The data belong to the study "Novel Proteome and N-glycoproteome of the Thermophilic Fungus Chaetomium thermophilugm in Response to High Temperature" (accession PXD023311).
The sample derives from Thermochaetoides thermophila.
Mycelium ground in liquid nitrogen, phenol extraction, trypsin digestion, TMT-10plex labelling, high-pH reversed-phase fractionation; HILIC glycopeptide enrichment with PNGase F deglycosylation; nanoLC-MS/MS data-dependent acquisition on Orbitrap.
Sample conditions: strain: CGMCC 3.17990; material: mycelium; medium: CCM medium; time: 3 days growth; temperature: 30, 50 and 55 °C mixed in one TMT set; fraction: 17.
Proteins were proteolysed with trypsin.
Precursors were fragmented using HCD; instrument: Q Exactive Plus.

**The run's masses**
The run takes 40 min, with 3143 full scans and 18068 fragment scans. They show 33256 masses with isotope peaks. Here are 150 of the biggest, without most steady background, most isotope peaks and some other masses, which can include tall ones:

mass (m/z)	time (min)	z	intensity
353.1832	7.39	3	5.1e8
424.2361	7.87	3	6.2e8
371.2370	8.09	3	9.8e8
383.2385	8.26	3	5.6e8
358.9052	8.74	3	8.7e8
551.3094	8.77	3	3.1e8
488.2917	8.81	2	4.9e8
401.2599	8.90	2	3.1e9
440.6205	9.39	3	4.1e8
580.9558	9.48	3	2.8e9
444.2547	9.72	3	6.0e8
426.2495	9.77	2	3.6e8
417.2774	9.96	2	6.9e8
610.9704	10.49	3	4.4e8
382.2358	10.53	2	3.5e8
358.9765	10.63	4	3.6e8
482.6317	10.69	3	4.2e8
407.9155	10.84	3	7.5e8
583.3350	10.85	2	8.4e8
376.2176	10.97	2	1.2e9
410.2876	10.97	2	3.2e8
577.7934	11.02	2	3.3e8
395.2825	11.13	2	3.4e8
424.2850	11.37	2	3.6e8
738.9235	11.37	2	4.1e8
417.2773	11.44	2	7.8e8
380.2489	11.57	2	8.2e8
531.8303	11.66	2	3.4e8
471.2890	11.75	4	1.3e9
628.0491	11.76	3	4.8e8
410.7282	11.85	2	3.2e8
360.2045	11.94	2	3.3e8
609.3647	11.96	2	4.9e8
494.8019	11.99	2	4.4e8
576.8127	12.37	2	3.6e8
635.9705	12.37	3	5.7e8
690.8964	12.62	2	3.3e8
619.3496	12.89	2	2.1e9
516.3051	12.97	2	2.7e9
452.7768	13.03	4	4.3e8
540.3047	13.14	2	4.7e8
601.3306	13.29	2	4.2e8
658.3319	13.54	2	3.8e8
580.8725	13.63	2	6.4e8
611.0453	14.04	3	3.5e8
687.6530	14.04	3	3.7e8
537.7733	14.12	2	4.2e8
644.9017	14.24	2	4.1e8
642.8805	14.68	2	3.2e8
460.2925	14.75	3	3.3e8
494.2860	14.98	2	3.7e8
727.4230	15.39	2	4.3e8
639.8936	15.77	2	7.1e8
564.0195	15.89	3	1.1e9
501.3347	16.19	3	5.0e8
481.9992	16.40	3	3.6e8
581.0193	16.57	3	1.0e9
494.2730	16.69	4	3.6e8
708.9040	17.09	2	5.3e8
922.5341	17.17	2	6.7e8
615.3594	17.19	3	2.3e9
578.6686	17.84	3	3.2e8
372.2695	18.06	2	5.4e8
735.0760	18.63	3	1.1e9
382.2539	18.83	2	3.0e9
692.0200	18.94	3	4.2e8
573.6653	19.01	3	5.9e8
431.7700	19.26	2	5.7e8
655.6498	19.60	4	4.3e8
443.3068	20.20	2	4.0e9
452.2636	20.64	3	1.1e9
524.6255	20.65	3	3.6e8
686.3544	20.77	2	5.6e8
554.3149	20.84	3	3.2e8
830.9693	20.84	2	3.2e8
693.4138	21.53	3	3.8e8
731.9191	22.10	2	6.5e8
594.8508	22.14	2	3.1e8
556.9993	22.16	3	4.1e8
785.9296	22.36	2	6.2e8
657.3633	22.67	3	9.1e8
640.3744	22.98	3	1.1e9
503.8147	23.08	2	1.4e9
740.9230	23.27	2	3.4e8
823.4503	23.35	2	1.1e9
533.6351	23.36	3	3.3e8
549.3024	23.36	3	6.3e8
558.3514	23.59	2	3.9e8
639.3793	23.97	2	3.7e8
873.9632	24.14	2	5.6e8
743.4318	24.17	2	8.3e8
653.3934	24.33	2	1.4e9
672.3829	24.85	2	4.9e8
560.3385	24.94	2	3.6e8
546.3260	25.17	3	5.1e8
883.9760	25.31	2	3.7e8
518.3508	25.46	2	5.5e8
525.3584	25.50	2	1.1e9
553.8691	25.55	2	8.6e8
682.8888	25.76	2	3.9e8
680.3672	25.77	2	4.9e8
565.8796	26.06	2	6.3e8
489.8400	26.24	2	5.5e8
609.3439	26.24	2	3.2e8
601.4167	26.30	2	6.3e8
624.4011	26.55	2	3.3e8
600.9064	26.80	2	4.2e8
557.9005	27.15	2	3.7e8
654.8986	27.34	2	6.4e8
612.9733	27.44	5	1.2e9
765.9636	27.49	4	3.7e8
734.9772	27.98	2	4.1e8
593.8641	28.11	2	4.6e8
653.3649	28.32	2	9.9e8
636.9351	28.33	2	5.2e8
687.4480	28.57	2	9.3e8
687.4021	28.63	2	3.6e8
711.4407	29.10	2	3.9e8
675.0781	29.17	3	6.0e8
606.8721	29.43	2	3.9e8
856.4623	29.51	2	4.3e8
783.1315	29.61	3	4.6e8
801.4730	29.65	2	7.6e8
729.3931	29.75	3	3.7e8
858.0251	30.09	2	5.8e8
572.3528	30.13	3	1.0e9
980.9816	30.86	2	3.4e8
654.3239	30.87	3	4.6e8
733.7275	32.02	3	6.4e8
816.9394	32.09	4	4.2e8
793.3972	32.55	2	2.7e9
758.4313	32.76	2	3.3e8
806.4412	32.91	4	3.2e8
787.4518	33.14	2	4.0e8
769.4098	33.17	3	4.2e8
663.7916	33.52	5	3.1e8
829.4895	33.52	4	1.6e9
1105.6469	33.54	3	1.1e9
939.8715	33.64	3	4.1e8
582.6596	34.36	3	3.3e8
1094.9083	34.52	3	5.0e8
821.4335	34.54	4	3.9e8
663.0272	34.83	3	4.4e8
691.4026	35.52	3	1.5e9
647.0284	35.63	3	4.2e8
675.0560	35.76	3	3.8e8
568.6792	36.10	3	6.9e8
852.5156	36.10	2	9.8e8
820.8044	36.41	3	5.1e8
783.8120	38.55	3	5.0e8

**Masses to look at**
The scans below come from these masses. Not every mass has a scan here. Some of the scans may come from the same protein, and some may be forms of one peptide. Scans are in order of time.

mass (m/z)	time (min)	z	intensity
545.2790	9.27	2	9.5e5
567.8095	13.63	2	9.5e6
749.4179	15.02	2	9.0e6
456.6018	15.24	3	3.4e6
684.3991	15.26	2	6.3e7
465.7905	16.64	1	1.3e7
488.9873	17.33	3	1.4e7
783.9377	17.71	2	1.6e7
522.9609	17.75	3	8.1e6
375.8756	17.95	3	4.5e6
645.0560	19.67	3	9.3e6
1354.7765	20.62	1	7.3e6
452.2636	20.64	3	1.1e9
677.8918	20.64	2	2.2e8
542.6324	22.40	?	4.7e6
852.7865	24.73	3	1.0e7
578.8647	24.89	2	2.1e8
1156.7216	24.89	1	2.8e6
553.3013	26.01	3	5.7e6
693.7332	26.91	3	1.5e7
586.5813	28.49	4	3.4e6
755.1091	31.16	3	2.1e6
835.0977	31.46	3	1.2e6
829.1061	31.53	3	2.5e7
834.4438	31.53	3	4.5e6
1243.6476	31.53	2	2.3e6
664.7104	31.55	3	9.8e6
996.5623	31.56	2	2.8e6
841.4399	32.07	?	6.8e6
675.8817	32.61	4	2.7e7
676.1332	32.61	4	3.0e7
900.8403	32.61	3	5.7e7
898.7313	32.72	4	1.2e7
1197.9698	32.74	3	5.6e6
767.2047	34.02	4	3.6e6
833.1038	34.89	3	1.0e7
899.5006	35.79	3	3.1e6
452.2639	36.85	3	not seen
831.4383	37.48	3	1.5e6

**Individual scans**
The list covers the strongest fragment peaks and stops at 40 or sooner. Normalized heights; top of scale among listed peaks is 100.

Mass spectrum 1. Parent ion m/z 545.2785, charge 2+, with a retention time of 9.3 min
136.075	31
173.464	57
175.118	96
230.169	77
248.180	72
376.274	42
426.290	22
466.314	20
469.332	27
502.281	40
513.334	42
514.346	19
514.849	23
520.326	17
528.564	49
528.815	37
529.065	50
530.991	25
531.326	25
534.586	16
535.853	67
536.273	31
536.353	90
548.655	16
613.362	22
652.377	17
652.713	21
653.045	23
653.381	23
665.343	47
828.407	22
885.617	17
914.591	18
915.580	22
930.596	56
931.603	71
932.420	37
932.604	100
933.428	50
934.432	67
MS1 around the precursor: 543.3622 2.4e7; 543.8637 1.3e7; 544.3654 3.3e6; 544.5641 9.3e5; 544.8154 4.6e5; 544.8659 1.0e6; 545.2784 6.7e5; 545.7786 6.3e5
Possible peptides:
1. [TMT6plex]-NSAYYSR, probability 0.95
Protein: Large ribosomal subunit protein uL18 (HT_0063640, G0SEG2, Chaetomium thermophilum)
Ion assignments: 136.075 imm. Y | 175.118 y1 | 230.169 cleaved tag | 502.281 b3 | 536.273 precursor-H2O++ | 665.343 b4 | 828.407 b5

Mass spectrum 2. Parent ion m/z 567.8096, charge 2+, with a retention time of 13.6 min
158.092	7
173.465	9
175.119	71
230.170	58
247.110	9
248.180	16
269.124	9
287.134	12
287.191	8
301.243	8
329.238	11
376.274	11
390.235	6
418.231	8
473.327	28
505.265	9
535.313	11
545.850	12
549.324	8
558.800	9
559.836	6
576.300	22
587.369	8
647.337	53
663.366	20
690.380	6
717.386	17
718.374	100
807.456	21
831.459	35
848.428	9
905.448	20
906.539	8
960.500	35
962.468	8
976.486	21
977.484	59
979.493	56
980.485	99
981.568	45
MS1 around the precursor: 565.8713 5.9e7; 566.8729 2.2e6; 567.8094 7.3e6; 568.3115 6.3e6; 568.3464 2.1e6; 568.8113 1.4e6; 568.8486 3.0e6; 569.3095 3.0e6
Possible peptides:
1. [TMT6plex]-GMSAAAIER, probability 0.99
Protein: 3-hydroxy-3-methylglutaryl coenzyme A reductase (CTHT_0055290, G0SBZ0, Chaetomium thermophilum)
Ion assignments: 158.092 y1-NH3 | 175.119 y1 | 230.170 cleaved tag | 287.134 y2-NH3 | 287.191 b1 | 390.235 a2 | 418.231 b2 | 505.265 b3 | 558.800 precursor-H2O++ | 576.300 b4 | 647.337 b5 | 690.380 a6 | 717.386 y7 | 718.374 b6 | 831.459 b7 | 848.428 y8 | 960.500 b8

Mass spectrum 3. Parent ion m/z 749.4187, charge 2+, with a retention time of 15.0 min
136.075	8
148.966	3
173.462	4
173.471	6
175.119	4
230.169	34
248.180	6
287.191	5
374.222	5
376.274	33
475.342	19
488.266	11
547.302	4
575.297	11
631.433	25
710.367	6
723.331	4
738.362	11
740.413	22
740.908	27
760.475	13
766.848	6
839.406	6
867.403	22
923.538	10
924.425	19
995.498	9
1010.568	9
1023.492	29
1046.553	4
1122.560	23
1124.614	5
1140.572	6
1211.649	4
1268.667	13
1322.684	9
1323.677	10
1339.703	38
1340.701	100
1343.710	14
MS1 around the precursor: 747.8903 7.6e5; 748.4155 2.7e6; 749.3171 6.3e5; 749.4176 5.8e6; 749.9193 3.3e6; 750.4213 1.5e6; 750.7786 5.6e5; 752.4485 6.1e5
Possible peptides:
1. [TMT6plex]-GSNSYEGVVK[TMT6plex], probability 0.99
Protein: NADP-dependent oxidoreductase domain-containing protein (CTHT_0042070, G0SAF3, Chaetomium thermophilum)
Ion assignments: 136.075 imm. Y | 230.169 cleaved tag | 287.191 b1 | 374.222 b2 | 376.274 y1 | 475.342 y2 | 488.266 b3 | 547.302 a4 | 575.297 b4 | 631.433 y4 | 710.367 a5 | 738.362 b5 | 740.413 precursor-H2O++ | 740.908 precursor-NH3++ | 760.475 y5 | 839.406 a6 | 867.403 b6 | 923.538 y6 | 924.425 b7 | 995.498 a8 | 1010.568 y7 | 1023.492 b8 | 1122.560 b9 | 1124.614 y8 | 1211.649 y9

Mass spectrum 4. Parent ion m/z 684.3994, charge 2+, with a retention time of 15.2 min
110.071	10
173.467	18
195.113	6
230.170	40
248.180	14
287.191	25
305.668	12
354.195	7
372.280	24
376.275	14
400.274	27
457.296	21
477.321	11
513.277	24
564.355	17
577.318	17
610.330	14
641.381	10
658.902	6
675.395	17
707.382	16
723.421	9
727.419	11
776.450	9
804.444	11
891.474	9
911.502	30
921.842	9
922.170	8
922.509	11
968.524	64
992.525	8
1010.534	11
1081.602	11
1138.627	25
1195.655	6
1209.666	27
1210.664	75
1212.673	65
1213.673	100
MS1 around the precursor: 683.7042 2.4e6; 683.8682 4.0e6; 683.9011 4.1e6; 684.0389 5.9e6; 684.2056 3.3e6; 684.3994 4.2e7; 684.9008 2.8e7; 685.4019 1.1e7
Possible peptides:
1. [TMT6plex]-GIGPSYSTK[TMT6plex], probability 0.99
Protein: Adenylosuccinate synthetase (CTHT_0026290, G0S6I0, Chaetomium thermophilum)
Ion assignments: 230.170 cleaved tag | 287.191 b1 | 372.280 a2 | 376.275 y1 | 400.274 b2 | 457.296 b3 | 477.321 y2 | 564.355 y3 | 641.381 b5 | 675.395 precursor-H2O++ | 727.419 y4 | 776.450 a6 | 804.444 b6 | 891.474 b7 | 911.502 y6 | 968.524 y7 | 992.525 b8 | 1081.602 y8

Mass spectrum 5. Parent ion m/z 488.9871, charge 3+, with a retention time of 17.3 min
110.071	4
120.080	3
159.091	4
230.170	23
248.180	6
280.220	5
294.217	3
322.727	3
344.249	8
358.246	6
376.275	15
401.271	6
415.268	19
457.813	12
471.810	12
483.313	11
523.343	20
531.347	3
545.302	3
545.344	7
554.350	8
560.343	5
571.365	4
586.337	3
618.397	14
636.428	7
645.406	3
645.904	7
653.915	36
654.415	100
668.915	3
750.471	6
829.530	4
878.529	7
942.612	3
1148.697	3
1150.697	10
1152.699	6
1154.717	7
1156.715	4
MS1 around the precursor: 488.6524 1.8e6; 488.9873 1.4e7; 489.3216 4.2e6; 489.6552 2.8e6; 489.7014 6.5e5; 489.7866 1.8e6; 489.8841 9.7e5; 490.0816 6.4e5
Possible peptides:
1. [TMT6plex]-K[TMT6plex]GANLFK[TMT6plex], probability 0.99
Protein: Cytochrome c (CTHT_0002850, G0RZG2, Chaetomium thermophilum)
Ion assignments: 120.080 imm. F | 230.170 cleaved tag | 294.217 b1++ | 322.727 b2++ | 358.246 b3++ | 376.275 y1 | 415.268 b4++ | 471.810 b5++ | 483.313 precursor-NH3+++ | 523.343 y2 | 545.344 b6++ | 636.428 y3 | 750.471 y4 | 829.530 b4 | 878.529 y6 | 942.612 b5

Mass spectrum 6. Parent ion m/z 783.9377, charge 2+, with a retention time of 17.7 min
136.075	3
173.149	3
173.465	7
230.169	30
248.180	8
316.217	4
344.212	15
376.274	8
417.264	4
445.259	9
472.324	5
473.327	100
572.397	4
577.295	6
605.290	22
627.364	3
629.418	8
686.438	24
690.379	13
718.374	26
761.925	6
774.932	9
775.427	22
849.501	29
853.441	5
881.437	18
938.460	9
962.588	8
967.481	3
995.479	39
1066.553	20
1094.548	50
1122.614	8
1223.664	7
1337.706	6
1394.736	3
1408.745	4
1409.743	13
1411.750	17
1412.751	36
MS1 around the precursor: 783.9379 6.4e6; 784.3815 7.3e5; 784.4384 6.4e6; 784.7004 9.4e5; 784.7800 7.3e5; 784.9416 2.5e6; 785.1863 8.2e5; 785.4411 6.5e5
Possible peptides:
1. [TMT6plex]-NTC[Carbamidomethyl]IYGGVPK[TMT6plex], probability 0.99
Protein: ATP-dependent RNA helicase DBP2 (DBP2, G0SFM2, Chaetomium thermophilum)
Ion assignments: 136.075 imm. Y | 230.169 cleaved tag | 316.217 a1 | 344.212 b1 | 376.274 y1 | 417.264 a2 | 445.259 b2 | 473.327 y2 | 572.397 y3 | 577.295 a3 | 605.290 b3 | 629.418 y4 | 686.438 y5 | 690.379 a4 | 718.374 b4 | 774.932 precursor-H2O++ | 775.427 precursor-NH3++ | 849.501 y6 | 853.441 a5 | 881.437 b5 | 938.460 b6 | 962.588 y7 | 967.481 a7 | 995.479 b7 | 1066.553 a8 | 1094.548 b8 | 1122.614 y8 | 1223.664 y9

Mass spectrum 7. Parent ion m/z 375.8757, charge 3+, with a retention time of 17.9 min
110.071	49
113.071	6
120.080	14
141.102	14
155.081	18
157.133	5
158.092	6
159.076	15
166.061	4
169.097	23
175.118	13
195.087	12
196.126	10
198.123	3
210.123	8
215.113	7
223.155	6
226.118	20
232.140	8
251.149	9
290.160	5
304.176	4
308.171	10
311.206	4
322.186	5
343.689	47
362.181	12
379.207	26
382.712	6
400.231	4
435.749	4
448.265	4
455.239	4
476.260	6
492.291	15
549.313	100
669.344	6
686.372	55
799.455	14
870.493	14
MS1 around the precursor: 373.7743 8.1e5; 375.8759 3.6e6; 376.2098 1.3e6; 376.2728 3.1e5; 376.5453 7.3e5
Possible peptides:
1. TGPALHGLFGR, probability 0.99
Protein: Cytochrome c (CTHT_0002850, G0RZG2, Chaetomium thermophilum)
Ion assignments: 110.071 imm. H | 120.080 imm. F | 141.102 internal PA-CO | 155.081 internal GP | 158.092 y1-NH3 | 159.076 b2 | 169.097 internal PA | 175.118 y1 | 195.087 internal HG | 215.113 y2-NH3 | 223.155 internal LH-CO | 226.118 internal GPA | 232.140 y2 | 251.149 internal LH | 308.171 internal LHG | 322.186 internal ALH | 343.689 y6++ | 362.181 y3-NH3 | 379.207 y3 | 400.231 y7++ | 435.749 y8++ | 455.239 internal HGLF | 476.260 internal PALHG | 492.291 y4 | 549.313 y5 | 669.344 y6-NH3 | 686.372 y6 | 799.455 y7 | 870.493 y8

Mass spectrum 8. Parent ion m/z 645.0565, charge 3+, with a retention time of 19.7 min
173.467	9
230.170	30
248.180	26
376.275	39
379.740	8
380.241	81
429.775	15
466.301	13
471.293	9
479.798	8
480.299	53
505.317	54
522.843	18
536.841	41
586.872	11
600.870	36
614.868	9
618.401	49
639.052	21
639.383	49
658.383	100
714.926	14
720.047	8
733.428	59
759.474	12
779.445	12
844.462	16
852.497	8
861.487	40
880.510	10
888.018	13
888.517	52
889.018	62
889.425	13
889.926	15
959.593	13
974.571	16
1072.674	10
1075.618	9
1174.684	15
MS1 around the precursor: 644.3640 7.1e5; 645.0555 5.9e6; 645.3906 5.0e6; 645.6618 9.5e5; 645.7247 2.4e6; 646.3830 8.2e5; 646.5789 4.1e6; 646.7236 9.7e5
Possible peptides:
1. [TMT6plex]-K[TMT6plex]GDVTLQDIEK[TMT6plex], probability 0.99
Protein: rRNA methyltransferase 2, mitochondrial (CTHT_0045220, G0S9B4, Chaetomium thermophilum)
Ion assignments: 230.170 cleaved tag | 376.275 y1 | 380.241 b3++ | 429.775 b4++ | 471.293 b5-H2O++ | 480.299 b5++ | 505.317 y2 | 536.841 b6++ | 600.870 b7++ | 618.401 y3 | 639.052 precursor-H2O+++ | 639.383 precursor-NH3+++ | 658.383 b8++ | 714.926 b9++ | 733.428 y4 | 759.474 b3 | 779.445 b10++ | 844.462 y5-NH3 | 861.487 y5 | 959.593 b5 | 974.571 y6 | 1072.674 b6 | 1075.618 y7 | 1174.684 y8

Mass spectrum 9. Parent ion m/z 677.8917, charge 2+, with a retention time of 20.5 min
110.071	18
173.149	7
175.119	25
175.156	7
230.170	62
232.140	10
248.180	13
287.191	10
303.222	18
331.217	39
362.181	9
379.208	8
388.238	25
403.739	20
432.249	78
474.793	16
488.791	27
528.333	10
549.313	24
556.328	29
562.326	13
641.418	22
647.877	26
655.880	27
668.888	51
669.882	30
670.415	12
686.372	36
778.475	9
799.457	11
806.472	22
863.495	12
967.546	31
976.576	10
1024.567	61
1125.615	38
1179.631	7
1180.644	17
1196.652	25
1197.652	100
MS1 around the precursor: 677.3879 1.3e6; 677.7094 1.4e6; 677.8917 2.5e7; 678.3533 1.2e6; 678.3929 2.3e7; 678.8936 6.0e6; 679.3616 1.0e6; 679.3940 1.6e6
Relative to scan 7, this peptide measures about 229.16 Da heavier. The peaks in common include that scan's y1, y2, y3, y5, y6 and y7. Moved by the same mass: that scan's b2 to 388.238.
Possible peptides:
1. [TMT6plex]-TGPALHGLFGR, probability 0.99
Protein: Cytochrome c (CTHT_0002850, G0RZG2, Chaetomium thermophilum)
Ion assignments: 110.071 imm. H | 175.119 y1 | 230.170 cleaved tag | 232.140 y2 | 303.222 a1 | 331.217 b1 | 362.181 y3-NH3 | 379.208 y3 | 388.238 b2 | 403.739 b6++ | 432.249 b7++ | 488.791 b8++ | 528.333 a4 | 549.313 y5 | 556.328 b4 | 562.326 b9++ | 668.888 precursor-H2O++ | 686.372 y6 | 778.475 a6 | 799.457 y7 | 806.472 b6 | 863.495 b7 | 967.546 y9 | 976.576 b8 | 1024.567 y10

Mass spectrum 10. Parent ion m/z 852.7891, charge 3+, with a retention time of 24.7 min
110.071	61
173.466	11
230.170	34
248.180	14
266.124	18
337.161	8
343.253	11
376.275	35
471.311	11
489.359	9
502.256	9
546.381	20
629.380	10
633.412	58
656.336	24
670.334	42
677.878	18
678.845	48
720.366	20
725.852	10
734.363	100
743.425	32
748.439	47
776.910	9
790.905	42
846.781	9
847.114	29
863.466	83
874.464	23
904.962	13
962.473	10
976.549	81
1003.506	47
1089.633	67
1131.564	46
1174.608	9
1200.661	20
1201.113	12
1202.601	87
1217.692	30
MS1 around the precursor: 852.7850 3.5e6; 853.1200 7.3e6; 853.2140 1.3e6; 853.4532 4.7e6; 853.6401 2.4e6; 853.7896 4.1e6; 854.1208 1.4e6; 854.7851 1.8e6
Possible peptides:
1. [TMT6plex]-LQGTNMEQAHQLIN[Deamidated]DSGLK[TMT6plex], probability 0.99
Protein: Succinate--CoA ligase [ADP-forming] subunit beta, mitochondrial (CTHT_0005390, G0RY46, Chaetomium thermophilum)
Ion assignments: 110.071 imm. H | 230.170 cleaved tag | 266.124 internal HQ | 337.161 internal QAH | 343.253 b1 | 376.275 y1 | 471.311 b2 | 489.359 y2 | 546.381 y3 | 629.380 b4 | 633.412 y4 | 670.334 b10++ | 677.878 y10++ | 725.852 b11-NH3++ | 734.363 b11++ | 743.425 b5 | 748.439 y5 | 790.905 b12++ | 846.781 precursor-H2O+++ | 847.114 precursor-NH3+++ | 863.466 y6 | 874.464 b6 | 904.962 b14++ | 962.473 b15++ | 976.549 y7 | 1003.506 b7 | 1089.633 y8 | 1131.564 b8 | 1174.608 a9 | 1200.661 y9-NH3 | 1202.601 b9 | 1217.692 y9

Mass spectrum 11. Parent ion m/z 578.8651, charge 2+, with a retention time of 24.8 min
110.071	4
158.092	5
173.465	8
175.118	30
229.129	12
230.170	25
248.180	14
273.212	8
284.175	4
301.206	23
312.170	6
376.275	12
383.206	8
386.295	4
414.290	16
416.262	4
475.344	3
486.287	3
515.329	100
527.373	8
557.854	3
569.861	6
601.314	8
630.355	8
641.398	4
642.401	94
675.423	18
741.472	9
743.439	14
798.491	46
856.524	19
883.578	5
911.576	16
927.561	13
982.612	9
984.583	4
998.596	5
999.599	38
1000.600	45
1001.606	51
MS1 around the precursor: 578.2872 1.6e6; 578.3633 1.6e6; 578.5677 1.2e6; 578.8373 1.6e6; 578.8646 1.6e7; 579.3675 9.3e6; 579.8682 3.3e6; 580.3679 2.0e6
Possible peptides:
1. [TMT6plex]-AILDVGLAR, probability 0.99
Protein: Large ribosomal subunit protein uL18 (HT_0063640, G0SEG2, Chaetomium thermophilum)
Ion assignments: 158.092 y1-NH3 | 175.118 y1 | 229.129 y2-NH3 | 230.170 cleaved tag | 273.212 a1 | 301.206 b1 | 386.295 a2 | 414.290 b2 | 416.262 y4 | 515.329 y5 | 527.373 b3 | 569.861 precursor-H2O++ | 630.355 y6 | 642.401 b4 | 741.472 b5 | 743.439 y7 | 798.491 b6 | 856.524 y8 | 883.578 a7 | 911.576 b7 | 982.612 b8

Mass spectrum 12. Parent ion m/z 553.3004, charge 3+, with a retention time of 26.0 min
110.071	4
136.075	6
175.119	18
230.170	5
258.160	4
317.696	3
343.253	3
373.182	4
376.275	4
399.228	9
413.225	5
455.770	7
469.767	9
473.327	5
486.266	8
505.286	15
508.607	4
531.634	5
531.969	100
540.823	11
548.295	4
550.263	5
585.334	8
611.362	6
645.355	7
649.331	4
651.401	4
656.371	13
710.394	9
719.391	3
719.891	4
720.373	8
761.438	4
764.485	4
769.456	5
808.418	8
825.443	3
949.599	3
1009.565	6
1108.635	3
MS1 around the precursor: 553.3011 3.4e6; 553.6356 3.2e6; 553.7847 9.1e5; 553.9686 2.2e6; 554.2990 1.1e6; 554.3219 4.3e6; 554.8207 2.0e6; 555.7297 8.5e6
Possible peptides:
1. [TMT6plex]-REFYLAVLM[Oxidation]DR, probability 0.99
Protein: Succinate--CoA ligase [ADP-forming] subunit beta, mitochondrial (CTHT_0005390, G0RY46, Chaetomium thermophilum)
Ion assignments: 136.075 imm. Y | 175.119 y1 | 230.170 cleaved tag | 258.160 b2++ | 373.182 y3-CH4SO | 413.225 b4++ | 469.767 b5++ | 486.266 y4-CH4SO | 505.286 b6++ | 531.969 precursor-CH4SO+++ | 550.263 y4 | 585.334 y5-CH4SO | 611.362 b8++ | 645.355 b3-NH3 | 649.331 y5 | 656.371 y6-CH4SO | 720.373 y6 | 769.456 y7-CH4SO | 808.418 b4-NH3 | 825.443 b4 | 1009.565 b6 | 1108.635 b7

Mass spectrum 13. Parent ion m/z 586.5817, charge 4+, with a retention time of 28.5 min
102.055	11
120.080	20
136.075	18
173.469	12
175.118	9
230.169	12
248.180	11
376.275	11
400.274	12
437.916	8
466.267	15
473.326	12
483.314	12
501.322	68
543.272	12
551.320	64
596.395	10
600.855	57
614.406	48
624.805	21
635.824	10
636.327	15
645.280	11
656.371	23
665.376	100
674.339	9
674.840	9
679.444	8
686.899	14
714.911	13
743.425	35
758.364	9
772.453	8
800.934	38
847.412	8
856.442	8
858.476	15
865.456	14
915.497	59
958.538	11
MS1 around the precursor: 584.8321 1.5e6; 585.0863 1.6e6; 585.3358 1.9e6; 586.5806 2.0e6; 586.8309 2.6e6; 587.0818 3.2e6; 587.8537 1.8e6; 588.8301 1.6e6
Possible peptides:
1. [TMT6plex]-VATIEDGVEVGIHDFK[TMT6plex]R, probability 0.99
Protein: Phospholipid-transporting ATPase (CTHT_0024690, G0S5L6, Chaetomium thermophilum)
Ion assignments: 102.055 imm. E | 120.080 imm. F | 175.118 y1 | 230.169 cleaved tag | 400.274 b2 | 466.267 y5++ | 473.326 a3 | 483.314 b3-H2O | 501.322 b3 | 551.320 y7++ | 596.395 b4-H2O | 600.855 y8++ | 614.406 b4 | 656.371 y9-H2O++ | 665.376 y9++ | 679.444 y3 | 714.911 y10++ | 743.425 y11++ | 800.934 y12++ | 856.442 y13-H2O++ | 858.476 b6 | 865.456 y13++ | 915.497 b7

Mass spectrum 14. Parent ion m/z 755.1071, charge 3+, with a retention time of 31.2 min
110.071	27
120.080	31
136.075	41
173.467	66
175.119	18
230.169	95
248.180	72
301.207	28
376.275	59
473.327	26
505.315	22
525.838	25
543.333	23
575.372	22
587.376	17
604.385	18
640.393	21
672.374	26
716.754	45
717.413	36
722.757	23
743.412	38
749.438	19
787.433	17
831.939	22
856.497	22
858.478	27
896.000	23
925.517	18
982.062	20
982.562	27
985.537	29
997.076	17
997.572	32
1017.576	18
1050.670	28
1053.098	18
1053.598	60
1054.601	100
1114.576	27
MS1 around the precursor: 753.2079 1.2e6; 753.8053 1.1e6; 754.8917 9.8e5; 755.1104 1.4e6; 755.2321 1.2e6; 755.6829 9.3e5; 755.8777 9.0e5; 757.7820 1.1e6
Possible peptides:
1. [TMT6plex]-ALEEALEEVGYK[TMT6plex]K[TMT6plex]P, probability 0.99
Protein: alanine--glyoxylate transaminase (CTHT_0002380, G0RZB6, Chaetomium thermophilum)
Ion assignments: 136.075 imm. Y | 230.169 cleaved tag | 301.207 b1 | 473.327 y2 | 525.838 y5++ | 543.333 b3 | 575.372 y6++ | 672.374 b4 | 743.412 b5 | 749.438 precursor-NH3+++ | 856.497 b6 | 896.000 b12++ | 925.517 y12++ | 982.062 y13++ | 982.562 y13++ isotope | 985.537 b7 | 1050.670 y5 | 1114.576 b8

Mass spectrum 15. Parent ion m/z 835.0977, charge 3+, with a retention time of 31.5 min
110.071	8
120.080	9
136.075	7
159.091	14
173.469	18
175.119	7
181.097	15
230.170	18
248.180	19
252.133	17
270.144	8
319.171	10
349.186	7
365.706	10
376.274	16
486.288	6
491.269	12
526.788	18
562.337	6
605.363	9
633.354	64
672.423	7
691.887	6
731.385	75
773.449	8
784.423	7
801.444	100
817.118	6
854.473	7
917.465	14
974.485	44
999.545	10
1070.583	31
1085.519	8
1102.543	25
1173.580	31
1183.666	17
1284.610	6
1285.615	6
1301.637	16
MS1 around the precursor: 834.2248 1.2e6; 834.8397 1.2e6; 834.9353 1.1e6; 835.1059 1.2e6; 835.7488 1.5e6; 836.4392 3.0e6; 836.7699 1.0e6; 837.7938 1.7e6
Possible peptides:
1. [TMT6plex]-AQGFPAP[Oxidation]TAIQAQGWPMALSGR selected as M+3, probability 0.85
Protein: ATP-dependent RNA helicase DBP2 (DBP2, G0SFM2, Chaetomium thermophilum)
Ion assignments: 120.080 imm. F | 159.091 imm. W | 175.119 y1 | 230.170 cleaved tag | 319.171 y3 | 486.288 b3 | 605.363 a4 | 633.354 b4 | 731.385 y7 | 773.449 a6 | 784.423 b6-NH3 | 801.444 b6 | 917.465 y8 | 974.485 y9 | 1085.519 y10-NH3 | 1102.543 y10 | 1173.580 y11 | 1284.610 y12-NH3 | 1285.615 y12-NH3 isotope | 1301.637 y12

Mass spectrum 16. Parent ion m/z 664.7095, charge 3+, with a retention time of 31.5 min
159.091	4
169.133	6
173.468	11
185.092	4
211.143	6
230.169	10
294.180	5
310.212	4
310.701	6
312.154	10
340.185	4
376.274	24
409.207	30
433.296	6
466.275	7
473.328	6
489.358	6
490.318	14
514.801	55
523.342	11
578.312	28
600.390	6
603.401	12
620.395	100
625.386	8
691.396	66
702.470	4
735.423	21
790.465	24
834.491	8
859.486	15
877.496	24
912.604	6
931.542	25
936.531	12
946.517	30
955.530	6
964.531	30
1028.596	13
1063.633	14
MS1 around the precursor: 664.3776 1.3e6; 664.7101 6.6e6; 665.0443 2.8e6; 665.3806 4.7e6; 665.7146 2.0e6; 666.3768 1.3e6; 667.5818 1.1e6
Possible peptides:
1. [TMT6plex]-GFSGLVSSPPVDPFK[TMT6plex], probability 0.99
Protein: 3-hydroxy-3-methylglutaryl coenzyme A reductase (CTHT_0055290, G0SBZ0, Chaetomium thermophilum)
Ion assignments: 185.092 internal SP | 230.169 cleaved tag | 294.180 internal PPV | 310.701 y3++ | 312.154 internal PVD | 376.274 y1 | 409.207 internal PPVD | 466.275 y6++ | 514.801 y7++ | 523.342 y2 | 578.312 b4 | 620.395 y3 | 691.396 b5 | 735.423 y4 | 790.465 b6 | 834.491 y5 | 859.486 b7-H2O | 877.496 b7 | 931.542 y6 | 936.531 a8 | 946.517 b8-H2O | 964.531 b8 | 1028.596 y7

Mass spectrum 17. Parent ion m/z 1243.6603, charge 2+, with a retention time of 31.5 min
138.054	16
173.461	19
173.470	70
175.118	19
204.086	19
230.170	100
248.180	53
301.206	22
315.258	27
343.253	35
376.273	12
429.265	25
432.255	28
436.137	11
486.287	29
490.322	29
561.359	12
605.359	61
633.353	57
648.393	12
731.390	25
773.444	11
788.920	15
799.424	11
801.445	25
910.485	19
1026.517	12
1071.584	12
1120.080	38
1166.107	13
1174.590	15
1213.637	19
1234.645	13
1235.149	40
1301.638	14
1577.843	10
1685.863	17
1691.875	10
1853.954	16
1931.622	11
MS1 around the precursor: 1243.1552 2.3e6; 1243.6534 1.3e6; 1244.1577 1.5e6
Possible peptides:
1. [TMT6plex]-AQGFPAPTAIQAQGWPMALSGR selected as M+2, probability 0.90
Protein: ATP-dependent RNA helicase DBP2 (DBP2, G0SFM2, Chaetomium thermophilum)
Ion assignments: 175.118 y1 | 230.170 cleaved tag | 301.206 b1 | 429.265 b2 | 432.255 y4 | 486.287 b3 | 605.359 a4 | 633.353 b4 | 731.390 y7 | 773.444 a6 | 801.445 b6 | 1301.638 y12

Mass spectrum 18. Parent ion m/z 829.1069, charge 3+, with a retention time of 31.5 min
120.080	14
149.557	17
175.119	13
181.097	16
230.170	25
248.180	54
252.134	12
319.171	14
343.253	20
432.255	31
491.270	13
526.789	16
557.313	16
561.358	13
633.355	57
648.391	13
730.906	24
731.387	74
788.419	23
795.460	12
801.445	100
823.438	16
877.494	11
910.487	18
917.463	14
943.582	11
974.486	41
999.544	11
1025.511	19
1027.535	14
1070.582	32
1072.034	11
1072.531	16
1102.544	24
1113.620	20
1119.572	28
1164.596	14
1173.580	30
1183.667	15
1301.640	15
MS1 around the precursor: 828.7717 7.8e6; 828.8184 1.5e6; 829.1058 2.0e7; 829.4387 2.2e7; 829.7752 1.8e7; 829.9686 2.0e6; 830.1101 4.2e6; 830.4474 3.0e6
Possible peptides:
1. [TMT6plex]-AQGFPAPTAIQAQGWPMALSGR selected as M+1, probability 0.99
Protein: ATP-dependent RNA helicase DBP2 (DBP2, G0SFM2, Chaetomium thermophilum)
Ion assignments: 120.080 imm. F | 175.119 y1 | 230.170 cleaved tag | 319.171 y3 | 432.255 y4 | 633.355 b4 | 731.387 y7 | 801.445 b6 | 917.463 y8 | 974.486 y9 | 999.544 b8 | 1070.582 b9 | 1102.544 y10 | 1173.580 y11 | 1183.667 b10 | 1301.640 y12

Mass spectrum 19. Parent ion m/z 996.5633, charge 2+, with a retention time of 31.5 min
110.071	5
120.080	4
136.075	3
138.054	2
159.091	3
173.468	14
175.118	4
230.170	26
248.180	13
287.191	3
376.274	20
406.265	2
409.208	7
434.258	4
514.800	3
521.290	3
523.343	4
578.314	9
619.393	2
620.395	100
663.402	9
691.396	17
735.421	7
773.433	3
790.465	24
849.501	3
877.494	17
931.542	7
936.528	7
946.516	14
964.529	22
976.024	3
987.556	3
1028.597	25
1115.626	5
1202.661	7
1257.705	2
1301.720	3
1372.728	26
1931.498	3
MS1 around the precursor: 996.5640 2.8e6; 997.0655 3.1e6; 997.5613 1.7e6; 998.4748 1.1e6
Same neutral mass as scan 16, in a different charge state and at about the same time. Shared peaks include that scan's b8, y1, y2, y3, y4, y6, y7 and y7++.
Possible peptides:
1. [TMT6plex]-GFSGLVSSPPVDPFK[TMT6plex], probability 0.99
Protein: 3-hydroxy-3-methylglutaryl coenzyme A reductase (CTHT_0055290, G0SBZ0, Chaetomium thermophilum)
Ion assignments: 120.080 imm. F | 230.170 cleaved tag | 287.191 b1 | 376.274 y1 | 406.265 a2 | 409.208 internal PPVD | 434.258 b2 | 514.800 y7++ | 521.290 b3 | 523.343 y2 | 578.314 b4 | 620.395 y3 | 663.402 a5 | 691.396 b5 | 735.421 y4 | 790.465 b6 | 849.501 a7 | 877.494 b7 | 931.542 y6 | 936.528 a8 | 946.516 b8-H2O | 964.529 b8 | 987.556 precursor-H2O++ | 1028.597 y7 | 1115.626 y8 | 1202.661 y9 | 1257.705 b11 | 1301.720 y10 | 1372.728 b12

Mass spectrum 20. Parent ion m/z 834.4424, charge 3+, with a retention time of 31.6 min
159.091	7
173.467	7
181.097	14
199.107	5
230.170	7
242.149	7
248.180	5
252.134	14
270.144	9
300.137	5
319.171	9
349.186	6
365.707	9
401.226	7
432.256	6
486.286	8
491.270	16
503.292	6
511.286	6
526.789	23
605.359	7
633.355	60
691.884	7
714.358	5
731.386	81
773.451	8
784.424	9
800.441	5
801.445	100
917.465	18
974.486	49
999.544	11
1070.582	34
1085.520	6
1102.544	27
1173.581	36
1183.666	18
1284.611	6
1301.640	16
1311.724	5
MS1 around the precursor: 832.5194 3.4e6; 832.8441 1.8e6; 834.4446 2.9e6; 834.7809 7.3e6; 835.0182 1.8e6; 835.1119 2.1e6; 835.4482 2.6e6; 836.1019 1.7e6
Possible peptides:
1. [TMT6plex]-AQGFPAP[Oxidation]TAIQAQGWPMALSGR selected as M+1, probability 0.85
Protein: ATP-dependent RNA helicase DBP2 (DBP2, G0SFM2, Chaetomium thermophilum)
Ion assignments: 159.091 imm. W | 230.170 cleaved tag | 242.149 internal IQ | 300.137 internal PMA | 319.171 y3 | 432.256 y4 | 486.286 b3 | 503.292 y5 | 605.359 a4 | 633.355 b4 | 714.358 y7-NH3 | 731.386 y7 | 773.451 a6 | 784.424 b6-NH3 | 801.445 b6 | 917.465 y8 | 974.486 y9 | 1085.520 y10-NH3 | 1102.544 y10 | 1173.581 y11 | 1284.611 y12-NH3 | 1301.640 y12

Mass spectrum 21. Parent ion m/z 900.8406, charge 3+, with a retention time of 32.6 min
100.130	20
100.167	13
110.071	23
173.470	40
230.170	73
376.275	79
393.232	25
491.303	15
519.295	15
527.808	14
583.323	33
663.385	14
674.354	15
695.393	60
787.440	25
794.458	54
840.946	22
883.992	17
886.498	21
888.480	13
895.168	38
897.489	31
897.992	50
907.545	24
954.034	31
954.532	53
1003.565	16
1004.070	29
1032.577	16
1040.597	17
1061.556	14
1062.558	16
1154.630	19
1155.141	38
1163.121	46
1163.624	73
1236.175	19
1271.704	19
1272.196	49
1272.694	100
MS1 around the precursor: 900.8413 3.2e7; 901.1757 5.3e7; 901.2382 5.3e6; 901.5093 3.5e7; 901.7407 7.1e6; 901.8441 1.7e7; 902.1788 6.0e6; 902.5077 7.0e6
Possible peptides:
1. [TMT6plex]-YTQSGGVRPFGISTLIVGFDK[TMT6plex], probability 0.90
Protein: Proteasome subunit alpha type (CTHT_0069850, G0SHF6, Chaetomium thermophilum)
Ion assignments: 230.170 cleaved tag | 376.275 y1 | 393.232 b1 | 491.303 y2 | 695.393 y4 | 794.458 y5 | 840.946 b14++ | 888.480 b15-H2O++ | 895.168 precursor-NH3+++ | 897.489 b15++ | 897.992 b15++ isotope | 907.545 y6 | 954.034 b16++ | 954.532 b16++ isotope | 1003.565 b17++ | 1004.070 b17++ isotope | 1061.556 b8-NH3 | 1062.558 b8-NH3 isotope | 1163.121 b20++ | 1163.624 b20++ isotope

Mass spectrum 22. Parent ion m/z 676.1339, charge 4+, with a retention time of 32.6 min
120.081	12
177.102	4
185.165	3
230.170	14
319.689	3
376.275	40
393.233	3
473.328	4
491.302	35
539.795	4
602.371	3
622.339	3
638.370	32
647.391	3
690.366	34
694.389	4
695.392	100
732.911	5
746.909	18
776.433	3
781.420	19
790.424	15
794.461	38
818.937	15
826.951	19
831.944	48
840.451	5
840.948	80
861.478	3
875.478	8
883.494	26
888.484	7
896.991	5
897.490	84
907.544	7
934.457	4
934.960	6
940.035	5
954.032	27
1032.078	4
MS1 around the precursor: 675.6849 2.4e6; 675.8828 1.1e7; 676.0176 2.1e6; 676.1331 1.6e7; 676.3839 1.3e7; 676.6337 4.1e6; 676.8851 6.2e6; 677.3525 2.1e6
Possible peptides:
1. [TMT6plex]-YTQSGGVRPFGISTLIVGFDK[TMT6plex] selected as M+1, probability 0.99
Protein: Proteasome subunit alpha type (CTHT_0069850, G0SHF6, Chaetomium thermophilum)
Ion assignments: 120.081 imm. F | 230.170 cleaved tag | 319.689 y3++ | 376.275 y1 | 393.233 b1 | 491.302 y2 | 539.795 b8++ | 622.339 b3 | 638.370 y3 | 690.366 b11++ | 695.392 y4 | 746.909 b12++ | 781.420 b13-H2O++ | 790.424 b13++ | 794.461 y5 | 831.944 b14-H2O++ | 840.948 b14++ | 888.484 b15-H2O++ | 897.490 b15++ | 907.544 y6 | 954.032 b16++ | 1032.078 b18++

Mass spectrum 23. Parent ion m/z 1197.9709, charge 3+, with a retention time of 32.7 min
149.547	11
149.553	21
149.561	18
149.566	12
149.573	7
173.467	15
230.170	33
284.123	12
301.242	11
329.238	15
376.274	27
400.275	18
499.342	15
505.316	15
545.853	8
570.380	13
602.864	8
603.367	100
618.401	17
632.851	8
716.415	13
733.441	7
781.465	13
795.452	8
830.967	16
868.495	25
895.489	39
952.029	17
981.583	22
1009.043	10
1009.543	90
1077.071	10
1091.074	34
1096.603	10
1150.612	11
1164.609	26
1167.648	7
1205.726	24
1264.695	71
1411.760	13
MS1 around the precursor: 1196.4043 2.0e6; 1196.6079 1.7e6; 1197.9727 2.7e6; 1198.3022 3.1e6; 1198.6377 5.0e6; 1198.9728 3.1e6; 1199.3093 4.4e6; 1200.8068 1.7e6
Possible peptides:
1. [TMT6plex]-VAVAYK[TMT6plex]DPETGAELDYFPADLSYLEK[TMT6plex], probability 0.99
Protein: Adenylosuccinate synthetase (CTHT_0026290, G0S6I0, Chaetomium thermophilum)
Ion assignments: 230.170 cleaved tag | 284.123 internal PAD | 301.242 a1 | 329.238 b1 | 376.274 y1 | 400.275 b2 | 499.342 b3 | 505.316 y2 | 545.853 b6++ | 570.380 b4 | 603.367 b7++ | 618.401 y3 | 632.851 y9++ | 716.415 b9++ | 733.441 b5 | 781.465 y4 | 795.452 b11++ | 830.967 b12++ | 868.495 y5 | 895.489 b13++ | 952.029 b14++ | 981.583 y6 | 1009.543 b15++ | 1091.074 b16++ | 1096.603 y7 | 1150.612 y8-NH3 | 1164.609 b17++ | 1167.648 y8 | 1205.726 b7 | 1264.695 y9 | 1411.760 y10

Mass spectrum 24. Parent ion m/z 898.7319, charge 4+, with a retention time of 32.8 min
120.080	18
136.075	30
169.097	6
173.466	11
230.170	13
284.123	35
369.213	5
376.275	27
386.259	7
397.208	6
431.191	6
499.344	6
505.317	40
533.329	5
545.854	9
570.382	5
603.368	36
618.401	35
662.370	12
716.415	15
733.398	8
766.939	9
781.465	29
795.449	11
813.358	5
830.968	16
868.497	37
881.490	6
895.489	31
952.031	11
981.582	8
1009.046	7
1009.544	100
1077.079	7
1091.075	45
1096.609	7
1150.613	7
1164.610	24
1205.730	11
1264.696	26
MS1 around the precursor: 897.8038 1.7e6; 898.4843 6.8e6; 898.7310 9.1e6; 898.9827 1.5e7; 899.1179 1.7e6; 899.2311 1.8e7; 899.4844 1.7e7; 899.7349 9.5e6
Same neutral mass as scan 23, in a different charge state and at about the same time. The peaks in common include that scan's y1, y2, y3, y4, y5, y6, y7 and y9.
Possible peptides:
1. [TMT6plex]-VAVAYK[TMT6plex]DPETGAELDYFPADLSYLEK[TMT6plex], probability 0.99
Protein: Adenylosuccinate synthetase (CTHT_0026290, G0S6I0, Chaetomium thermophilum)
Ion assignments: 120.080 imm. F | 136.075 imm. Y | 169.097 internal PA | 230.170 cleaved tag | 284.123 internal PAD | 376.275 y1 | 397.208 internal PADL | 431.191 internal FPAD | 499.344 b3 | 505.317 y2 | 545.854 b6++ | 570.382 b4 | 603.368 b7++ | 618.401 y3 | 716.415 b9++ | 766.939 b10++ | 781.465 y4 | 795.449 b11++ | 830.968 b12++ | 868.497 y5 | 895.489 b13++ | 952.031 b14++ | 981.582 y6 | 1009.544 b15++ | 1091.075 b16++ | 1096.609 y7 | 1150.613 y8-NH3 | 1164.610 b17++ | 1205.730 b7 | 1264.696 y9

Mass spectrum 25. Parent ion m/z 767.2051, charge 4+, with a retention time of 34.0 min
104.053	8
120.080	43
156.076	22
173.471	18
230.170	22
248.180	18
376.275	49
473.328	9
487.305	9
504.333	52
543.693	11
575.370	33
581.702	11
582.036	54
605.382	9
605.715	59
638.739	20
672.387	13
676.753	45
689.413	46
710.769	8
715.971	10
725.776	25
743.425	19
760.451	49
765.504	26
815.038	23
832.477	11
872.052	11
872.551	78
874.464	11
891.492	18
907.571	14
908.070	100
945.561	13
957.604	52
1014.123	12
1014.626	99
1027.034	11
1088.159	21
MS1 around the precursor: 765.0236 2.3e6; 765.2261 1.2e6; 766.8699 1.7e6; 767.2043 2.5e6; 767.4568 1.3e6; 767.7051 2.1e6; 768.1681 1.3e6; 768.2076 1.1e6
Possible peptides:
1. [TMT6plex]-K[TMT6plex]K[TMT6plex]LPEFVVDAVNFMANAQK[TMT6plex], probability 0.99
Protein: Adenylosuccinate synthetase (CTHT_0026290, G0S6I0, Chaetomium thermophilum)
Ion assignments: 104.053 imm. M | 120.080 imm. F | 230.170 cleaved tag | 376.275 y1 | 487.305 y2-NH3 | 504.333 y2 | 543.693 b8+++ | 575.370 y3 | 582.036 b9+++ | 605.715 b10+++ | 638.739 b11+++ | 672.387 y4-NH3 | 676.753 b12+++ | 689.413 y4 | 715.971 b6++ | 725.776 b13+++ | 743.425 y5-NH3 | 760.451 y5 | 765.504 b7++ | 815.038 b8++ | 872.551 b9++ | 874.464 y6-NH3 | 891.492 y6 | 908.070 b10++ | 957.604 b11++ | 1014.626 b12++ | 1088.159 b13++

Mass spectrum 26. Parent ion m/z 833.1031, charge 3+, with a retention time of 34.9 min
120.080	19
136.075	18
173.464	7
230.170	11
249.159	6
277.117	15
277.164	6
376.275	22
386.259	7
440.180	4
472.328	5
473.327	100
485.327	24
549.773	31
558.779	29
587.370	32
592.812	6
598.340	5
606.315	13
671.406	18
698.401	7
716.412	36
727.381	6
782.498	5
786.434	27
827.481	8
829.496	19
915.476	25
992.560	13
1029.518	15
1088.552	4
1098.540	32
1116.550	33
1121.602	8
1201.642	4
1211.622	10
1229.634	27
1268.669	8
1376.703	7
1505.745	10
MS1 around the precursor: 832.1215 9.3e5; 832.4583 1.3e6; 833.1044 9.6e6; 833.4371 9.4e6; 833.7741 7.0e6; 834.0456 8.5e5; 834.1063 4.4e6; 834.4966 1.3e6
Possible peptides:
1. [TMT6plex]-GVVWDENSLFEYLENPK[TMT6plex], probability 0.99
Protein: Cytochrome c (CTHT_0002850, G0RZG2, Chaetomium thermophilum)
Ion assignments: 120.080 imm. F | 136.075 imm. Y | 230.170 cleaved tag | 277.117 internal FE | 376.275 y1 | 386.259 b2 | 440.180 internal FEY | 473.327 y2 | 485.327 b3 | 587.370 y3 | 671.406 b4 | 698.401 y4-H2O | 716.412 y4 | 786.434 b5 | 829.496 y5 | 915.476 b6 | 992.560 y6 | 1029.518 b7 | 1088.552 a8 | 1098.540 b8-H2O | 1116.550 b8 | 1121.602 y7 | 1201.642 a9 | 1211.622 b9-H2O | 1229.634 b9 | 1268.669 y8 | 1376.703 b10 | 1505.745 b11

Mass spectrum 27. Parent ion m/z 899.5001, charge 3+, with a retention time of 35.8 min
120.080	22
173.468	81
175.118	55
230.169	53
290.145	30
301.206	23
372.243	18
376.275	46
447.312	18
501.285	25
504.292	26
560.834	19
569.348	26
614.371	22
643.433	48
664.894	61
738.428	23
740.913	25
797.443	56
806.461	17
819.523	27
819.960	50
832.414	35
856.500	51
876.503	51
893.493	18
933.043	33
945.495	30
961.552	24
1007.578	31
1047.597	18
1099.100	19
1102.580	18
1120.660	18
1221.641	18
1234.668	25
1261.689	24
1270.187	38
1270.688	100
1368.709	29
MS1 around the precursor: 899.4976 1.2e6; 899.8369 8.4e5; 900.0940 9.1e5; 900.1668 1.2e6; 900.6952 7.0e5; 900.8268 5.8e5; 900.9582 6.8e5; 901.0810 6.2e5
Possible peptides:
1. [TMT6plex]-AAEIIEK[TMT6plex]DFYLLGATAIEDR, probability 0.99
Protein: Phospholipid-transporting ATPase (CTHT_0024690, G0S5L6, Chaetomium thermophilum)
Ion assignments: 120.080 imm. F | 175.118 y1 | 230.169 cleaved tag | 290.145 y2 | 301.206 b1 | 372.243 b2 | 501.285 b3 | 614.371 b4 | 664.894 b8++ | 738.428 b9++ | 819.960 b10++ | 832.414 y8 | 856.500 b6 | 876.503 b11++ | 893.493 precursor-H2O+++ | 933.043 b12++ | 945.495 y9 | 961.552 b13++ | 1047.597 b15++ | 1221.641 y11 | 1261.689 b19++ | 1368.709 y12

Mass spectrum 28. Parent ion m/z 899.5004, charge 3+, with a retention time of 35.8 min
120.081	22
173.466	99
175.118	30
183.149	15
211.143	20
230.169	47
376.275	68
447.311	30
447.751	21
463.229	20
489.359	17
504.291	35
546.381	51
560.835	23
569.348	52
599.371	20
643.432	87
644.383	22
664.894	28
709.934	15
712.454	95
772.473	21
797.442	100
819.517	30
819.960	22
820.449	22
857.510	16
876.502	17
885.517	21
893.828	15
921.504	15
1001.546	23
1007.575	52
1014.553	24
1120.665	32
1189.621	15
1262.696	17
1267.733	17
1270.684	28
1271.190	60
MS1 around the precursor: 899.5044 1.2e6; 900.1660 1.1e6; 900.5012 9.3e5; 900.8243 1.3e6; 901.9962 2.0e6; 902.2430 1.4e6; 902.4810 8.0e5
Same precursor as scan 27 and at about the same time. Recurring here: that scan's b8++, b10++, b11++ and y1.
Possible peptides:
1. [TMT6plex]-AAEIIEK[TMT6plex]DFYLLGATAIEDR, probability 0.60
Protein: Phospholipid-transporting ATPase (CTHT_0024690, G0S5L6, Chaetomium thermophilum), if the peptide is right
Ion assignments: 120.081 imm. F | 175.118 y1 | 230.169 cleaved tag | 664.894 b8++ | 819.960 b10++ | 876.502 b11++ | 893.828 precursor-NH3+++ | 1189.621 y19-H2O++

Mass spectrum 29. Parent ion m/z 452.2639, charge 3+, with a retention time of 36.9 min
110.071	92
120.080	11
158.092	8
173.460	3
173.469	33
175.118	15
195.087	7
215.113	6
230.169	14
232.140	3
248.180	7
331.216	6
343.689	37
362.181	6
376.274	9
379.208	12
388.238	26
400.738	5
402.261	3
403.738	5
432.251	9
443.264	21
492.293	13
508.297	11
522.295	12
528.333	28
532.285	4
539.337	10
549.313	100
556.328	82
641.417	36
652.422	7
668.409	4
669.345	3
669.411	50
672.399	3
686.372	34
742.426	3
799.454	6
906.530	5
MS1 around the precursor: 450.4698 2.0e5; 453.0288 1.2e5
Same neutral mass as scan 9, in a different charge state, but 16 min later. Shared peaks include that scan's b6++, b7++, y1, y2, y3, y5, y6 and y7.
Possible peptides:
1. [TMT6plex]-TGPALHGLFGR, probability 0.99
Protein: Cytochrome c (CTHT_0002850, G0RZG2, Chaetomium thermophilum)
Ion assignments: 110.071 imm. H | 120.080 imm. F | 158.092 y1-NH3 | 175.118 y1 | 195.087 internal HG | 215.113 y2-NH3 | 230.169 cleaved tag | 232.140 y2 | 331.216 b1 | 343.689 y6++ | 362.181 y3-NH3 | 379.208 y3 | 388.238 b2 | 403.738 b6++ | 432.251 b7++ | 492.293 y4 | 528.333 a4 | 532.285 y5-NH3 | 549.313 y5 | 556.328 b4 | 641.417 a5 | 669.345 y6-NH3 | 669.411 b5 | 686.372 y6 | 799.454 y7

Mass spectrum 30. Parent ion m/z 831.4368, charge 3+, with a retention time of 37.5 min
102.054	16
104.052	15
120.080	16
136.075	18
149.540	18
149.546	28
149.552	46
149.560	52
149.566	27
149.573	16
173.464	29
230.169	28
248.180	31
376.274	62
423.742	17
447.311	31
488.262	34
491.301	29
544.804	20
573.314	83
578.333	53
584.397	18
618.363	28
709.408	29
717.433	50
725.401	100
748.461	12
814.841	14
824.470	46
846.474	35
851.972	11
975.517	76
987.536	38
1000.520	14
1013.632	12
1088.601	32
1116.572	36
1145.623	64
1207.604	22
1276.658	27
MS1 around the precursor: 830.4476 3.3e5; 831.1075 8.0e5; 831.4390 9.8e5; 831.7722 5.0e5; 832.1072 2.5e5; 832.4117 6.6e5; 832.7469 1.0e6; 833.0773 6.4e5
Possible peptides:
1. [TMT6plex]-TSSLVEELGMVEYVFSDK[TMT6plex] selected as M+1, probability 0.99
Protein: Phospholipid-transporting ATPase (CTHT_0024690, G0S5L6, Chaetomium thermophilum)
Ion assignments: 102.054 imm. E | 104.052 imm. M | 120.080 imm. F | 136.075 imm. Y | 230.169 cleaved tag | 376.274 y1 | 491.301 y2 | 578.333 y3 | 618.363 b4 | 717.433 b5 | 725.401 y4 | 824.470 y5 | 846.474 b6 | 975.517 b7 | 987.536 y6 | 1088.601 b8 | 1116.572 y7 | 1145.623 b9 | 1276.658 b10

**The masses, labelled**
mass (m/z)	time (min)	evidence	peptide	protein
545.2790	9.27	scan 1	[TMT6plex]-NSAYYSR	HT_0063640
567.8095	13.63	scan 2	[TMT6plex]-GMSAAAIER	3-hydroxy-3-methylglutaryl coenzyme A reductase (G0SBZ0)
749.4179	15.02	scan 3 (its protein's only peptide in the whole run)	[TMT6plex]-GSNSYEGVVK[TMT6plex]	NADP-dependent oxidoreductase domain-containing protein (G0SAF3) (rests on one peptide)
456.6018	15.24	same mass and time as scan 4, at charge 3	[TMT6plex]-GIGPSYSTK[TMT6plex]	Adenylosuccinate synthetase (G0S6I0)
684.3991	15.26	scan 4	[TMT6plex]-GIGPSYSTK[TMT6plex]	Adenylosuccinate synthetase (G0S6I0)
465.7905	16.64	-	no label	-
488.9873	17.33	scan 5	[TMT6plex]-K[TMT6plex]GANLFK[TMT6plex]	Cytochrome c (G0RZG2)
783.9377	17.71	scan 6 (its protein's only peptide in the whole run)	[TMT6plex]-NTC[Carbamidomethyl]IYGGVPK[TMT6plex]	DBP2 (rests on one peptide)
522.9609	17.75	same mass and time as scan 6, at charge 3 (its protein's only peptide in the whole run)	[TMT6plex]-NTC[Carbamidomethyl]IYGGVPK[TMT6plex]	DBP2 (rests on one peptide)
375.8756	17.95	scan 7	TGPALHGLFGR	Cytochrome c (G0RZG2)
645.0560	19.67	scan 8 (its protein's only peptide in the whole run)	[TMT6plex]-K[TMT6plex]GDVTLQDIEK[TMT6plex]	rRNA methyltransferase 2, mitochondrial (G0S9B4) (rests on one peptide)
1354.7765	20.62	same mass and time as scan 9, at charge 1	[TMT6plex]-TGPALHGLFGR	Cytochrome c (G0RZG2)
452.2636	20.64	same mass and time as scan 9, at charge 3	[TMT6plex]-TGPALHGLFGR	Cytochrome c (G0RZG2)
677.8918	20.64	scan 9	[TMT6plex]-TGPALHGLFGR	Cytochrome c (G0RZG2)
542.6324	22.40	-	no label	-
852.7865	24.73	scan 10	[TMT6plex]-LQGTNMEQAHQLIN[Deamidated]DSGLK[TMT6plex]	Succinate--CoA ligase [ADP-forming] subunit beta, mitochondrial (G0RY46)
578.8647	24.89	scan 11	[TMT6plex]-AILDVGLAR	HT_0063640
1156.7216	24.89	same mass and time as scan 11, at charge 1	[TMT6plex]-AILDVGLAR	HT_0063640
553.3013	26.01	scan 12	[TMT6plex]-REFYLAVLM[Oxidation]DR	Succinate--CoA ligase [ADP-forming] subunit beta, mitochondrial (G0RY46)
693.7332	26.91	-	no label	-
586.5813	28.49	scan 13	[TMT6plex]-VATIEDGVEVGIHDFK[TMT6plex]R	Phospholipid-transporting ATPase (G0S5L6)
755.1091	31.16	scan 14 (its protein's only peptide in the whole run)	[TMT6plex]-ALEEALEEVGYK[TMT6plex]K[TMT6plex]P	alanine--glyoxylate transaminase (G0RZB6) (rests on one peptide)
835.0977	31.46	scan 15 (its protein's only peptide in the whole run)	[TMT6plex]-AQGFPAP[Oxidation]TAIQAQGWPMALSGR selected as M+3	DBP2 (rests on one peptide)
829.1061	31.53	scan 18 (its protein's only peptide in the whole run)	[TMT6plex]-AQGFPAPTAIQAQGWPMALSGR selected as M+1	DBP2 (rests on one peptide)
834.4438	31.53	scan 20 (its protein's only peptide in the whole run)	[TMT6plex]-AQGFPAP[Oxidation]TAIQAQGWPMALSGR selected as M+1	DBP2 (rests on one peptide)
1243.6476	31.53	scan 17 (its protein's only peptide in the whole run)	[TMT6plex]-AQGFPAPTAIQAQGWPMALSGR selected as M+2	DBP2 (rests on one peptide)
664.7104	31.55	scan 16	[TMT6plex]-GFSGLVSSPPVDPFK[TMT6plex]	3-hydroxy-3-methylglutaryl coenzyme A reductase (G0SBZ0)
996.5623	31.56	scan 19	[TMT6plex]-GFSGLVSSPPVDPFK[TMT6plex]	3-hydroxy-3-methylglutaryl coenzyme A reductase (G0SBZ0)
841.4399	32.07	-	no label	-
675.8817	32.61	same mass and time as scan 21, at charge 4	[TMT6plex]-YTQSGGVRPFGISTLIVGFDK[TMT6plex]	Proteasome subunit alpha type (G0SHF6)
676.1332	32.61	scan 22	[TMT6plex]-YTQSGGVRPFGISTLIVGFDK[TMT6plex] selected as M+1	Proteasome subunit alpha type (G0SHF6)
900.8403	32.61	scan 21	[TMT6plex]-YTQSGGVRPFGISTLIVGFDK[TMT6plex]	Proteasome subunit alpha type (G0SHF6)
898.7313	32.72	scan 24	[TMT6plex]-VAVAYK[TMT6plex]DPETGAELDYFPADLSYLEK[TMT6plex]	Adenylosuccinate synthetase (G0S6I0)
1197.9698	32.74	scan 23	[TMT6plex]-VAVAYK[TMT6plex]DPETGAELDYFPADLSYLEK[TMT6plex]	Adenylosuccinate synthetase (G0S6I0)
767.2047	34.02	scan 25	[TMT6plex]-K[TMT6plex]K[TMT6plex]LPEFVVDAVNFMANAQK[TMT6plex]	Adenylosuccinate synthetase (G0S6I0)
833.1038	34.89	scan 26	[TMT6plex]-GVVWDENSLFEYLENPK[TMT6plex]	Cytochrome c (G0RZG2)
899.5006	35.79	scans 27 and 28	[TMT6plex]-AAEIIEK[TMT6plex]DFYLLGATAIEDR	Phospholipid-transporting ATPase (G0S5L6)
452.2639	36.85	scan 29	[TMT6plex]-TGPALHGLFGR	Cytochrome c (G0RZG2)
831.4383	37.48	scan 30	[TMT6plex]-TSSLVEELGMVEYVFSDK[TMT6plex] selected as M+1	Phospholipid-transporting ATPase (G0S5L6)

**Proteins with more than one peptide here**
- Scans 1 and 11: 2 peptides of Large ribosomal subunit protein uL18 (HT_0063640, G0SEG2, Chaetomium thermophilum). These scans cover residues 9-15 and 147-155 of its 304 residues.
- Scans 2, 16 and 19: 2 peptides of 3-hydroxy-3-methylglutaryl coenzyme A reductase (CTHT_0055290, G0SBZ0, Chaetomium thermophilum). These scans cover residues 519-533 and 1164-1172 of its 1175 residues.
- Scans 4, 23, 24 and 25: 3 peptides of Adenylosuccinate synthetase (CTHT_0026290, G0S6I0, Chaetomium thermophilum). These scans cover residues 132-140, 192-210 and 340-365 of its 423 residues.
- Scans 5, 7, 9, 26 and 29: 3 peptides of Cytochrome c (CTHT_0002850, G0RZG2, Chaetomium thermophilum). These scans cover residues 10-16, 33-43 and 61-77 of its 108 residues.
- Scans 6, 15, 17, 18 and 20: 2 peptides of ATP-dependent RNA helicase DBP2 (DBP2, G0SFM2, Chaetomium thermophilum). These scans cover residues 146-167 and 233-242 of its 556 residues.
- Scans 10 and 12: 2 peptides of Succinate--CoA ligase [ADP-forming] subunit beta, mitochondrial (CTHT_0005390, G0RY46, Chaetomium thermophilum). These scans cover residues 592-602 and 835-853 of its 890 residues.
- Scans 13, 27 and 30: 3 peptides of Phospholipid-transporting ATPase (CTHT_0024690, G0S5L6, Chaetomium thermophilum). These scans cover residues 602-619, 649-665 and 848-867 of its 1367 residues. Scan 28 may belong here too.